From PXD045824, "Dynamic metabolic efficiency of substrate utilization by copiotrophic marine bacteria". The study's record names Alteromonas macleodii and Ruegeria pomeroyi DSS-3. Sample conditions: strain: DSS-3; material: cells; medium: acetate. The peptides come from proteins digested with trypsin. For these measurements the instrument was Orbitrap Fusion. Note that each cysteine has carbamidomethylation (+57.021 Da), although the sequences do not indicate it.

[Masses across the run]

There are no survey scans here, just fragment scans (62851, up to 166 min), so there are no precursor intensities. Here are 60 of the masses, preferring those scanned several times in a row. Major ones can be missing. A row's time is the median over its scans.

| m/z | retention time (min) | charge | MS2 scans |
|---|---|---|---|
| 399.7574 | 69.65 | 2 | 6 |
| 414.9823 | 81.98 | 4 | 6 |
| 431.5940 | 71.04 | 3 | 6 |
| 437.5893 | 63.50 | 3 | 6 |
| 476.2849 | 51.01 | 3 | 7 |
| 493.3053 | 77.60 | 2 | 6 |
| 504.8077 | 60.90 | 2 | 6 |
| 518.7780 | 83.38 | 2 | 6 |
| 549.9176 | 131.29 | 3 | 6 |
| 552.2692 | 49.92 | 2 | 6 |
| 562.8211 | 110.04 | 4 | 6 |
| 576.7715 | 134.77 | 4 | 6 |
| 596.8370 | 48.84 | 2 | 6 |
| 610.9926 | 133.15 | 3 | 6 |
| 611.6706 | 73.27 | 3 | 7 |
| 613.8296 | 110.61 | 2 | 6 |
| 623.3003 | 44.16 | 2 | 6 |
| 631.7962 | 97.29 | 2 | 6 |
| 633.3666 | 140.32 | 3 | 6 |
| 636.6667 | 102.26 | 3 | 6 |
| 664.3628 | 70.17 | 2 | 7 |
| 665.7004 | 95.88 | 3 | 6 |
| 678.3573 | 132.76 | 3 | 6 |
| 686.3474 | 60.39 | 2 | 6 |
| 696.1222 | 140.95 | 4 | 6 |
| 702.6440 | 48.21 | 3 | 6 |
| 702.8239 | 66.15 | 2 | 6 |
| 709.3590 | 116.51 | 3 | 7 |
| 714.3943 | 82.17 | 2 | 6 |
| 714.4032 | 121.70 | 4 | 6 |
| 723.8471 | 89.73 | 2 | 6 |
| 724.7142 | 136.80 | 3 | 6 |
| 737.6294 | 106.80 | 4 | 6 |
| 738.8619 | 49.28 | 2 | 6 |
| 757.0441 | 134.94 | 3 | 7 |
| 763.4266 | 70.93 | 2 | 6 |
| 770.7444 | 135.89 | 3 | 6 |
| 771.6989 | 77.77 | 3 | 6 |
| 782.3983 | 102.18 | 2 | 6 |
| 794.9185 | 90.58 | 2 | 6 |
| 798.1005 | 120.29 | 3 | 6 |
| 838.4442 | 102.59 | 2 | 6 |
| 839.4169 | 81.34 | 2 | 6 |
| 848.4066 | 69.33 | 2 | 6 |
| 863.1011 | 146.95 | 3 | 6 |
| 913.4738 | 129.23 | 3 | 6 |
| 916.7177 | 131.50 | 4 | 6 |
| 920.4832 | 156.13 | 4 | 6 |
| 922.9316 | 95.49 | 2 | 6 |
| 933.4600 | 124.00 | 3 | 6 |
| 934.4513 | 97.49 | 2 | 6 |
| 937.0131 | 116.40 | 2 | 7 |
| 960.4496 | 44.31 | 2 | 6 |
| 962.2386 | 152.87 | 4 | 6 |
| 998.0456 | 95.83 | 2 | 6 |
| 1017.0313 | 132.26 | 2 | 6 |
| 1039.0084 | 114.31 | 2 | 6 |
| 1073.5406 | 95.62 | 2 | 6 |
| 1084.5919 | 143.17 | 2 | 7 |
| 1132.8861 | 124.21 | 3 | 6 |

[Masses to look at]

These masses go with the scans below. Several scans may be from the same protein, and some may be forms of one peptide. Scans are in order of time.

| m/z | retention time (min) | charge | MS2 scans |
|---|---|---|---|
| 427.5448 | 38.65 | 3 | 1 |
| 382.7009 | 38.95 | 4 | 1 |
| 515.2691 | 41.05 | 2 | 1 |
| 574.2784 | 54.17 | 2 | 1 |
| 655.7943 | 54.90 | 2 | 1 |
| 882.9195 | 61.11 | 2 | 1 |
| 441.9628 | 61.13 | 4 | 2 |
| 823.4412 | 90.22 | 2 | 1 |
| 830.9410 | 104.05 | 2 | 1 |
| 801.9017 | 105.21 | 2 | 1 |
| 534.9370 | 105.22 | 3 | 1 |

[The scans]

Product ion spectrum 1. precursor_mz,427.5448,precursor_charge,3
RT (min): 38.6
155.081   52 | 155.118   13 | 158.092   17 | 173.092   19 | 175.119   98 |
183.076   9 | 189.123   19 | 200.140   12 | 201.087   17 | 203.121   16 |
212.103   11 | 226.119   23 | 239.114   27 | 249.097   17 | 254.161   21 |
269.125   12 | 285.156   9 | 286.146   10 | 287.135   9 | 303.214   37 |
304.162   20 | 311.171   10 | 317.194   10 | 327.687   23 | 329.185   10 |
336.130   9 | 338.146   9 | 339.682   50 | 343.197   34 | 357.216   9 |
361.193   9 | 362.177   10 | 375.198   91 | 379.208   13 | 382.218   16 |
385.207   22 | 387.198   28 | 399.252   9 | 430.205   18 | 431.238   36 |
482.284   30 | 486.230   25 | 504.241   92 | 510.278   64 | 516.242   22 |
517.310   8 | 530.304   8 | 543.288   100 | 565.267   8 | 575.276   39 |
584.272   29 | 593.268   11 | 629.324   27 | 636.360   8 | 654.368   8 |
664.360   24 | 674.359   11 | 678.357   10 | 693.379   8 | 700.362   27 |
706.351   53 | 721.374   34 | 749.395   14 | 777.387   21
Peak assignments:
- y1, 175.119
- y2, 304.162
- y3, 375.198
- y4, 504.241
- y5, 575.276
- y10^2, 584.272
- b5, 543.288
- b6, 706.351
- b7, 777.387
- y1-17, 158.092
- y2-17, 287.135
- y4-18, 486.230
- a6, 678.357
- a7, 749.395
- int. TRGD, 430.205
Interpretation: LTRGDYAEAER - very high, 99%
Source protein: Lipoprotein, putative (SPO3094, Q5LNV9)
Further peaks fit a co-eluting peptide: RPQQPGGI (2+), giving y2 189.123, b2 254.161, y4 343.197, b3 382.218, b4 510.278, b7 721.374

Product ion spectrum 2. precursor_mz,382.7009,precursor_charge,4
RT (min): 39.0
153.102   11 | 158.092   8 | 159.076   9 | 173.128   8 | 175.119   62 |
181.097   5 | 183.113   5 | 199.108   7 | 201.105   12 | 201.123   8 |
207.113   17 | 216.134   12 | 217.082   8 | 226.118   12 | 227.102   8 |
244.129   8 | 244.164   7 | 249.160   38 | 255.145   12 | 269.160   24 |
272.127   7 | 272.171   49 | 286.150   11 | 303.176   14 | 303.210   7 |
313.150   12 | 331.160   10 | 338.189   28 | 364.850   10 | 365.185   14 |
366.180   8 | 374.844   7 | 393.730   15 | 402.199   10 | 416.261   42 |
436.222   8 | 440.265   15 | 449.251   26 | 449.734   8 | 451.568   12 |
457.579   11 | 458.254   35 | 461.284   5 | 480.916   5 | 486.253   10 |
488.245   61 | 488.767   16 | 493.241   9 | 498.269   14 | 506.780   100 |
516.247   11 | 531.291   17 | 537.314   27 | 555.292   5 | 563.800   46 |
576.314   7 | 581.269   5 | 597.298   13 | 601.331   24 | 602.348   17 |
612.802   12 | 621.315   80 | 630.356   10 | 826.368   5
Peak assignments:
- y1, 175.119
- y2, 303.176
- y3, 416.261
- y4, 531.291
- y5, 630.356
- y6^2, 393.730
- y7^2, 458.254
- y8^2, 506.780
- y8^3, 338.189
- y9^2, 563.800
- y10^2, 621.315
- y12^3, 486.253
- b2, 159.076
- b4, 402.199
- y1-17, 158.092
- y2-17, 286.150
- y7-18^2, 449.251
- y8-17^2, 498.269
- y9-17^2, 555.292
- y10-17^2, 612.802
- b3-18, 269.160
- int. PE-28, 199.108
- int. SK, 216.134
- int. PE, 227.102
- int. KD, 244.129
- int. SKD-18, 313.150
- int. SKD, 331.160
- int. PERVD, 597.298
Interpretation: ASKDNPERVDLQR - very high, 99%
Source protein: Lipoprotein, putative (SPO3094, Q5LNV9)

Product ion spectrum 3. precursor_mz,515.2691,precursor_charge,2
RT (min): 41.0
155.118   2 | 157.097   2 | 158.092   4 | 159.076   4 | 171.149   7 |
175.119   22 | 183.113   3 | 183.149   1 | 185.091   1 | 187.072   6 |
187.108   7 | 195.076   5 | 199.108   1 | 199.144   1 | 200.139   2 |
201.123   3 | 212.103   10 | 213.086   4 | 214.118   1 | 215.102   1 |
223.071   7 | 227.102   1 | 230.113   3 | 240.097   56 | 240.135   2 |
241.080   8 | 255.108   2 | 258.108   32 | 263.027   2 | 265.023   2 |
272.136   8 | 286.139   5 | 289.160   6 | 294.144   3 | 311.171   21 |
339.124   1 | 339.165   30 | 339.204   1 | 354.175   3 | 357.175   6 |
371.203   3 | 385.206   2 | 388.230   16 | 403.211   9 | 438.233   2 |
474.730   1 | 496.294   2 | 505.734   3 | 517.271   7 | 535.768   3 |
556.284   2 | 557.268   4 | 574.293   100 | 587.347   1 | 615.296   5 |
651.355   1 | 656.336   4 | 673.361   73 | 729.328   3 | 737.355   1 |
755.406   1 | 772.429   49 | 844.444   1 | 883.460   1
Peak assignments:
- y1, 175.119
- y2, 289.160
- y3, 388.230
- y4, 517.271
- y5, 574.293
- y6, 673.361
- y7, 772.429
- b2, 258.108
- b3, 357.175
- y1-17, 158.092
- y2-17, 272.136
- y3-17, 371.203
- y5-18, 556.284
- y5-17, 557.268
- y6-17, 656.336
- y7-17, 755.406
- y8-17, 883.460
- b2-18, 240.097
- b2-17, 241.080
- b3-18, 339.165
- b4-18, 438.233
- a2, 230.113
- int. VG, 157.097
- int. GE-28, 159.076
- int. VV-28, 171.149
- int. GE, 187.072
- int. VV, 199.144
- int. VN, 214.118
- int. VGE, 286.139
- int. VVGE, 385.206
Interpretation: EQVVGEVNR - very high, 99%
Source protein: Acyl-CoA dehydrogenase family protein (SPO1968, Q5LS02)

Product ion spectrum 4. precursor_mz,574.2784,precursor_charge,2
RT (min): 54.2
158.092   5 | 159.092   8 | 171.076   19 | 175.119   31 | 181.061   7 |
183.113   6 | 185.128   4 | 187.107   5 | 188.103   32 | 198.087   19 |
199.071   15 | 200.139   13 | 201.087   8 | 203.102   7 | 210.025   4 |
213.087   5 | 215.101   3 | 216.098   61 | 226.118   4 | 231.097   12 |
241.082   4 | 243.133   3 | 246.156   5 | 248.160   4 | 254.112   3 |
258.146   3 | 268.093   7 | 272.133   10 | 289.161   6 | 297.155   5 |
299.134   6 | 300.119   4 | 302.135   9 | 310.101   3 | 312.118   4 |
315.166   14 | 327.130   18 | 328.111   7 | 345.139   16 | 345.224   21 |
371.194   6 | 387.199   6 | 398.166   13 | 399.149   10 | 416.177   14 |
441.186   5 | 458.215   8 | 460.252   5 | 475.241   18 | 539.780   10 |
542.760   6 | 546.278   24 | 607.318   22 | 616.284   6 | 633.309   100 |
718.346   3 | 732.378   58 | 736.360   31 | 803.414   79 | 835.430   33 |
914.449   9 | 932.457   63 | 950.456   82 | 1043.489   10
Peak assignments:
- y1, 175.119
- y2, 289.161
- y3, 475.241
- y4, 546.278
- y5, 633.309
- y6, 732.378
- y7, 803.414
- y8, 932.457
- b2, 216.098
- b3, 345.139
- b4, 416.177
- y1-17, 158.092
- y2-17, 272.133
- y3-17, 458.215
- y5-17, 616.284
- y8-18, 914.449
- b2-18, 198.087
- b2-17, 199.071
- b3-18, 327.130
- b3-17, 328.111
- b4-18, 398.166
- b4-17, 399.149
- a2, 188.103
- int. VS, 187.107
- int. EA, 201.087
- int. TE-28, 203.102
- int. TE-18, 213.087
- int. TE, 231.097
- int. AVS, 258.146
- int. TEA, 302.135
- imm(W), 159.092
Interpretation: NTEAVSAWNR - very high, 99%
Source protein: Lipoprotein, putative (SPO3094, Q5LNV9)

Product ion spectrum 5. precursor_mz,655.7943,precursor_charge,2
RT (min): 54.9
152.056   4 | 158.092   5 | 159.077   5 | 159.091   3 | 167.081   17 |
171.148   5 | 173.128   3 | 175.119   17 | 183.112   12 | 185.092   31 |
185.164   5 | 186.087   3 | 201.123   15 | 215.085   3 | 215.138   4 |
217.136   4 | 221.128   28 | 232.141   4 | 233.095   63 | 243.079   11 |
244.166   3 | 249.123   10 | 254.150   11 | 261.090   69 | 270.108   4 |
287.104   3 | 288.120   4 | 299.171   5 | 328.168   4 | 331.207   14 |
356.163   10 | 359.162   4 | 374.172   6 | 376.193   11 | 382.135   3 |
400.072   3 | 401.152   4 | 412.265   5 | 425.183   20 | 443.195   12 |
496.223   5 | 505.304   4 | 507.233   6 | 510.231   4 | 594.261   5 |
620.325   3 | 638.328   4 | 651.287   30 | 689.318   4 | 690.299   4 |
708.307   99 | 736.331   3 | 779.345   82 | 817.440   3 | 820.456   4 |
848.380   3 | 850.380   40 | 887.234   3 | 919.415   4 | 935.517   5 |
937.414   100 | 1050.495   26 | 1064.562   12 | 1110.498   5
Peak assignments:
- y1, 175.119
- y2, 232.141
- y4, 376.193
- y5, 507.233
- y6, 594.261
- y7, 651.287
- y8, 708.307
- y9, 779.345
- y10, 850.380
- y11, 937.414
- y12, 1050.495
- b2, 261.090
- b3, 374.172
- y1-17, 158.092
- y4-17, 359.162
- y8-18, 690.299
- b2-18, 243.079
- b3-18, 356.163
- b4-18, 443.195
- a2, 233.095
- int. SA, 159.077
- int. IS-28, 173.128
- int. IS-18, 183.112
- int. AGG, 186.087
- int. IS, 201.123
Interpretation: EMISAAGGSMGSGR - very high, 99%
Source protein: Acyl-CoA dehydrogenase family protein (SPO1968, Q5LS02)

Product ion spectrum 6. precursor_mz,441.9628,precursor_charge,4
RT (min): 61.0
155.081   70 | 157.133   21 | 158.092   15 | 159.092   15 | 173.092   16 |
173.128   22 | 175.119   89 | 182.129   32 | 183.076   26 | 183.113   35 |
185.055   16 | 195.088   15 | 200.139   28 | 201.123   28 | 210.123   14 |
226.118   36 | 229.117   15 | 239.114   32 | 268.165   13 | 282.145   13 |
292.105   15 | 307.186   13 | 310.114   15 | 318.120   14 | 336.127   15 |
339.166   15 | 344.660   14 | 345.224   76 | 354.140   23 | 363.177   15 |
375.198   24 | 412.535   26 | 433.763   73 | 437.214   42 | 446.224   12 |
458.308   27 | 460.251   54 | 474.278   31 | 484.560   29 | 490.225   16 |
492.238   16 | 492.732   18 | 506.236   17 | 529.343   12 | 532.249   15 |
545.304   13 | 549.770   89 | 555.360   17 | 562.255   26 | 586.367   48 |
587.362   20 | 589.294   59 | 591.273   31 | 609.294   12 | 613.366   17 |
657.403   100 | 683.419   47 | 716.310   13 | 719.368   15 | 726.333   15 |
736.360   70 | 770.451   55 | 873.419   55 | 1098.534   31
Peak assignments:
- y1, 175.119
- y3, 345.224
- y4, 460.251
- y5, 589.294
- y6, 736.360
- y7, 873.419
- y7^2, 437.214
- y9, 1098.534
- y9^2, 549.770
- y10^3, 412.535
- y12^2, 726.333
- y12^3, 484.560
- y1-17, 158.092
- y8-18^2, 492.238
- y8-17^2, 492.732
- y10-18^2, 609.294
- b2-18, 183.076
- b9-18^2, 506.236
- a2, 173.092
- int. ID-28, 201.123
- int. PQ, 226.118
- int. ID, 229.117
- int. TH, 239.114
- int. DTH, 354.140
- int. HPQ, 363.177
Interpretation: EAIDTHPQHFEDAVR - very high, 99%
Source protein: Lipoprotein, putative (SPO3094, Q5LNV9)
Further peaks fit a co-eluting peptide: QVAGALGLR (2+), giving y4 458.308, y5 529.343, y6 586.367, y7 657.403

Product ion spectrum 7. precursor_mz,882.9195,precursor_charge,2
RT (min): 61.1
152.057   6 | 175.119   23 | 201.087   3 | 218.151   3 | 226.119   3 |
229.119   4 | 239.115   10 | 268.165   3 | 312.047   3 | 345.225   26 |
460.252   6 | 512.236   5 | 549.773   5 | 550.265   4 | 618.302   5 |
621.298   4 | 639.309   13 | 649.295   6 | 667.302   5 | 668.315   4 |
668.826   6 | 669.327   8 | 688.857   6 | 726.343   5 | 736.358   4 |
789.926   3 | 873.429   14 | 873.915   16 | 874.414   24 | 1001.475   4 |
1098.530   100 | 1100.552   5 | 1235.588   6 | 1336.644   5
Same neutral mass as scan 6, in a different charge state and at about the same time. The peaks in common include that scan's y1, y3, y4, y6, y7, y9, y9^2 and y12^2.
Peak assignments:
- y1, 175.119
- y3, 345.225
- y4, 460.252
- y6, 736.358
- y7, 873.429
- y8, 1001.475
- y9, 1098.530
- y9^2, 549.773
- y10, 1235.588
- y10^2, 618.302
- y11, 1336.644
- y11^2, 668.826
- y12^2, 726.343
- b2, 201.087
- b6, 667.302
- b5-18, 512.236
- b6-18, 649.295
- a6, 639.309
- prec-18^2, 873.915
- prec-17^2, 874.414
- int. PQ, 226.119
- int. ID, 229.119
- int. TH, 239.115
- y11^2 iso1, 669.327
Interpretation: EAIDTHPQHFEDAVR - very high, 99%
Source protein: Lipoprotein, putative (SPO3094, Q5LNV9)

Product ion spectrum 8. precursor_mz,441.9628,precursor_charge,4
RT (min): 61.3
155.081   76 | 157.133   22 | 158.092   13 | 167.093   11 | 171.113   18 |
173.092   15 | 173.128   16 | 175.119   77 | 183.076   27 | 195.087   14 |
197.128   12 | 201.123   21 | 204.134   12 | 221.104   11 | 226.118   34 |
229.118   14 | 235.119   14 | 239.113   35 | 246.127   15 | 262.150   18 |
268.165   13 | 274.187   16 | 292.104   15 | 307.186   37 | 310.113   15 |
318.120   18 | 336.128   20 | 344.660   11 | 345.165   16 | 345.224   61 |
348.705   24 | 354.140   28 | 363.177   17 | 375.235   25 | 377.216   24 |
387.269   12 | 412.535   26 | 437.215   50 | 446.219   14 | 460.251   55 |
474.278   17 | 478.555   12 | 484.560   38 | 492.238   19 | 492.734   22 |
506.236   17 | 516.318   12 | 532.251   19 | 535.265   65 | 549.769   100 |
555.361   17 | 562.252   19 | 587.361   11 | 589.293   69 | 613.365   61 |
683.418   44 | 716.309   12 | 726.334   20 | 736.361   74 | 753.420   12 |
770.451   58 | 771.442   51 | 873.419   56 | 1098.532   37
Same precursor as scan 6 and at about the same time. Shared peaks include scan 6's y6, y7, y7^2, y9, y9^2, y10^3, y12^2 and y12^3.
Peak assignments:
- y1, 175.119
- y2, 274.187
- y3, 345.224
- y4, 460.251
- y5, 589.293
- y6, 736.361
- y7, 873.419
- y7^2, 437.215
- y9, 1098.532
- y9^2, 549.769
- y10^3, 412.535
- y11^3, 446.219
- y12^2, 726.334
- y12^3, 484.560
- y1-17, 158.092
- y8-18^2, 492.238
- y8-17^2, 492.734
- b2-18, 183.076
- b9-18^2, 506.236
- a2, 173.092
- int. AV, 171.113
- int. ID-28, 201.123
- int. TH-18, 221.104
- int. PQ, 226.118
- int. ID, 229.118
- int. HP, 235.119
- int. TH, 239.113
- int. DTH-18, 336.128
- int. DTH, 354.140
- int. HPQ, 363.177
Interpretation: EAIDTHPQHFEDAVR - very high, 99%
Source protein: Lipoprotein, putative (SPO3094, Q5LNV9)

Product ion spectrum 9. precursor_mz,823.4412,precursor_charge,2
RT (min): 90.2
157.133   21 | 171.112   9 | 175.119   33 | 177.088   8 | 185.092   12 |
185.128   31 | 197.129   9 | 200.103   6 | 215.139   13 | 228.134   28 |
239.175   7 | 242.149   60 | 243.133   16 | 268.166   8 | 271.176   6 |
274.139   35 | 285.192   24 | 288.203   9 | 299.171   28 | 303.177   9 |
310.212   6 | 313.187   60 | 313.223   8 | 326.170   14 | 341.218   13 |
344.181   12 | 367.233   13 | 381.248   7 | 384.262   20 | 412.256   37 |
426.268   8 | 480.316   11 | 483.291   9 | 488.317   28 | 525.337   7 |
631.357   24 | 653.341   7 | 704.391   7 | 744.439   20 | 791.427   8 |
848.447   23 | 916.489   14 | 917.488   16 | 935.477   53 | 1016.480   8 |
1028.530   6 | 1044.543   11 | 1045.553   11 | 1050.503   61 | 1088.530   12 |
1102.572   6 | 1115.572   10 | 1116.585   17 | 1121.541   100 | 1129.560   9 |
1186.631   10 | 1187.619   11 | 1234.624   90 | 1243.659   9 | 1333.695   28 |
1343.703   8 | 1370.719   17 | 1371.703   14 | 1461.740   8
Peak assignments:
- y1, 175.119
- y2, 288.203
- y4, 488.317
- y6, 704.391
- y7, 791.427
- y8, 848.447
- y9, 935.477
- y10, 1050.503
- y11, 1121.541
- y12, 1234.624
- y13, 1333.695
- y15, 1461.740
- b2, 185.128
- b3, 242.149
- b4, 313.187
- b5, 412.256
- b6, 525.337
- y2-17, 271.176
- a2, 157.133
- a4, 285.192
- a5, 384.262
- int. LG, 171.112
- int. GAV, 228.134
- int. LGAV, 341.218
Interpretation: ALGAVLADSGSTDTVLR - very high, 99%
Source protein: Acyl-CoA dehydrogenase family protein (SPO1968, Q5LS02)
Further peaks fit a co-eluting peptide: LETLAAQGDLPPVYR (2+), giving b2 243.133, b3 344.181, y5 631.357, y6 744.439, y8 916.489, y9 1044.543

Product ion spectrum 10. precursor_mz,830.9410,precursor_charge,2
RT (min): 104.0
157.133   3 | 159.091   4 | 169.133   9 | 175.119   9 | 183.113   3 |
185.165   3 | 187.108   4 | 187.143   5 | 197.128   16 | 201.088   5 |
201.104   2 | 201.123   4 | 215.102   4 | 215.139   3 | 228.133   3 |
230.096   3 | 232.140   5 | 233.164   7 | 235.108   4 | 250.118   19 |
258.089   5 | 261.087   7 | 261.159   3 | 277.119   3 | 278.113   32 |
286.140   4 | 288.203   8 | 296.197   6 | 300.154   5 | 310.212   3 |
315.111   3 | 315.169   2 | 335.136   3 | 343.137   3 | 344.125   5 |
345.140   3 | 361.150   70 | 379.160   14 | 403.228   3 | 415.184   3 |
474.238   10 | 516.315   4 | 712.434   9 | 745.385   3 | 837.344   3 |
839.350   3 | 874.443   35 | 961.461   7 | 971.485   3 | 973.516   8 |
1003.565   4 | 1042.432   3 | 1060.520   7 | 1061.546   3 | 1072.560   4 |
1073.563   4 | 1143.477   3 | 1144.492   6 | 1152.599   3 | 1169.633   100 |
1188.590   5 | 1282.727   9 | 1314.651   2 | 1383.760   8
Peak assignments:
- y1, 175.119
- y7, 874.443
- y8, 973.516
- y10, 1169.633
- y11, 1282.727
- y12, 1383.760
- b2, 278.113
- b3, 379.160
- y10-17, 1152.599
- b2-17, 261.087
- b3-18, 361.150
- b4-18, 474.238
- a2, 250.118
- int. PV-28, 169.133
- int. TL-28, 187.143
- int. PV, 197.128
- int. TL, 215.139
- int. PVV, 296.197
- int. LPV, 310.212
Interpretation: NYTLPVVPMTQIER - high, 90%
Source protein: Lipoprotein, putative (SPO3094, Q5LNV9)
Further peaks fit a co-eluting peptide: IFTGADFEGVGGLPCGWQVTDKHGEPMQEPGHPVLAQGK (5+), giving b2 261.159, y4 403.228, y5 516.315, y7 712.434, y10 1003.565

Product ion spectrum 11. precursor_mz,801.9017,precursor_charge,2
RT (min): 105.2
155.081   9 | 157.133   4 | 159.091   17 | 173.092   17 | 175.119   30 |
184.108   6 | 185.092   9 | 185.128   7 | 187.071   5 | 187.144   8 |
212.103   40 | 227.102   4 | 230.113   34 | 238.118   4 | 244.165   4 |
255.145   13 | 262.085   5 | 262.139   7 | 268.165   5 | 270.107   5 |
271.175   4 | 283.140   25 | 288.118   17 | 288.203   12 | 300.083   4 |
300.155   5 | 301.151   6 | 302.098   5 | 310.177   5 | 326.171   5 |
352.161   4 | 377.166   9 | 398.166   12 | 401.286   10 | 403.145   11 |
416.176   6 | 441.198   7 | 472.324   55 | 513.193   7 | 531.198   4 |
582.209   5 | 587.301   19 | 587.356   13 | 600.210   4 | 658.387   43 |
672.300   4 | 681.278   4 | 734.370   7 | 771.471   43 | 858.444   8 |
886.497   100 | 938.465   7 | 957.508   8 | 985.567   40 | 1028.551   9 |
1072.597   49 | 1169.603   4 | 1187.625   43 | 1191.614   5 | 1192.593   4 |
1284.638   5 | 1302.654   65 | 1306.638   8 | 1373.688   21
Peak assignments:
- y1, 175.119
- y2, 288.203
- y3, 401.286
- y4, 472.324
- y5, 587.356
- y6, 658.387
- y7, 771.471
- y8, 886.497
- y9, 985.567
- y10, 1072.597
- y11, 1187.625
- y12, 1302.654
- y13, 1373.688
- b3, 230.113
- b4, 301.151
- b5, 416.176
- b6, 531.198
- y2-17, 271.175
- y11-18, 1169.603
- y12-18, 1284.638
- b3-18, 212.103
- b4-18, 283.140
- b5-18, 398.166
- b6-18, 513.193
- int. AT-18, 155.081
- int. LA-28, 157.133
- int. AT, 173.092
- int. LA, 185.128
- int. AD, 187.071
- int. TAD-18, 270.107
- int. TAD, 288.118
- int. DLA, 300.155
- int. ADD, 302.098
- int. TADD, 403.145
Interpretation: GATADDSVDLADALIR - very high, 99%
Source protein: Lipoprotein, putative (SPO3094, Q5LNV9)

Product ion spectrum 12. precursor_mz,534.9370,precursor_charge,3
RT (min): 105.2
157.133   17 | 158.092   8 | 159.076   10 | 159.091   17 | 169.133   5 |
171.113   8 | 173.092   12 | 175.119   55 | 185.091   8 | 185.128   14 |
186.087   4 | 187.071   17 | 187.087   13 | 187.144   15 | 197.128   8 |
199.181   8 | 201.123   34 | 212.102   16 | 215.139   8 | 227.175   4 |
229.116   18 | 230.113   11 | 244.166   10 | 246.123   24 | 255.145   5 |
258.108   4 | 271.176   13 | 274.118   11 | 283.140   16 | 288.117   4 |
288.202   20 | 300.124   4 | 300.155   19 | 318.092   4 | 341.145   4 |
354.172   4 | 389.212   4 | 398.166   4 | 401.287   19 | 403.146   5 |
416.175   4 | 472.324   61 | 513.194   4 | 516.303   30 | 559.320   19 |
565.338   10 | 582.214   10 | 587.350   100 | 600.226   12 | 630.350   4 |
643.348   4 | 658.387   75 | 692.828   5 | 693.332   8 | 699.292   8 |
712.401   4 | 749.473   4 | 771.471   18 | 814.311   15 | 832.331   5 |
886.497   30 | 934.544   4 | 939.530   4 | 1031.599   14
The same neutral mass as scan 11, in a different charge state and at about the same time. The peaks in common include that scan's y1, y2, y3, y4, y5, y6, y7 and y8.
Peak assignments:
- y1, 175.119
- y2, 288.202
- y3, 401.287
- y4, 472.324
- y5, 587.350
- y6, 658.387
- y7, 771.471
- y8, 886.497
- b3, 230.113
- b5, 416.175
- b9, 832.331
- y1-17, 158.092
- y2-17, 271.176
- b3-18, 212.102
- b4-18, 283.140
- b5-18, 398.166
- b6-18, 513.194
- b7-18, 600.226
- b8-18, 699.292
- int. LA-28, 157.133
- int. AD-28, 159.076
- int. AT, 173.092
- int. LA, 185.128
- int. AD, 187.071
- int. LI-28, 199.181
- int. DL-28, 201.123
- int. LI, 227.175
- int. DL, 229.116
- int. ADA, 258.108
- int. TAD, 288.117
- int. DLA, 300.155
- int. DDS, 318.092
- int. TADD, 403.146
Interpretation: GATADDSVDLADALIR - very high, 99%
Source protein: Lipoprotein, putative (SPO3094, Q5LNV9)

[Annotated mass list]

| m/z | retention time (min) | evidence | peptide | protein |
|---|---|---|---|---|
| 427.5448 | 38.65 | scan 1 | LTRGDYAEAER | Lipoprotein, putative (Q5LNV9) |
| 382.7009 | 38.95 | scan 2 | ASKDNPERVDLQR | Lipoprotein, putative (Q5LNV9) |
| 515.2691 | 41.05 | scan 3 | EQVVGEVNR | Acyl-CoA dehydrogenase family protein (Q5LS02) |
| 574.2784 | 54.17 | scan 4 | NTEAVSAWNR | Lipoprotein, putative (Q5LNV9) |
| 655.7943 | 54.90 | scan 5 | EMISAAGGSMGSGR | Acyl-CoA dehydrogenase family protein (Q5LS02) |
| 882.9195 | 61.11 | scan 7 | EAIDTHPQHFEDAVR | Lipoprotein, putative (Q5LNV9) |
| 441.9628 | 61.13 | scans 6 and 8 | EAIDTHPQHFEDAVR | Lipoprotein, putative (Q5LNV9) |
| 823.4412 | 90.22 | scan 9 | ALGAVLADSGSTDTVLR | Acyl-CoA dehydrogenase family protein (Q5LS02) |
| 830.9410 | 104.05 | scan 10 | NYTLPVVPMTQIER | Lipoprotein, putative (Q5LNV9) |
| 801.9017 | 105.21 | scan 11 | GATADDSVDLADALIR | Lipoprotein, putative (Q5LNV9) |
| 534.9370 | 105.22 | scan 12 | GATADDSVDLADALIR | Lipoprotein, putative (Q5LNV9) |

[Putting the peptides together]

- Scans 1, 2, 4, 6, 7, 8, 10, 11 and 12: 6 peptides of Lipoprotein, putative (SPO3094, Q5LNV9). These scans cover residues 63-75, 87-96, 102-117, 183-193, 221-234 and 260-274 of its 282 residues.
- Scans 3, 5 and 9: 3 peptides of Acyl-CoA dehydrogenase family protein (SPO1968, Q5LS02). These scans cover residues 233-241 and 255-285 of its 385 residues.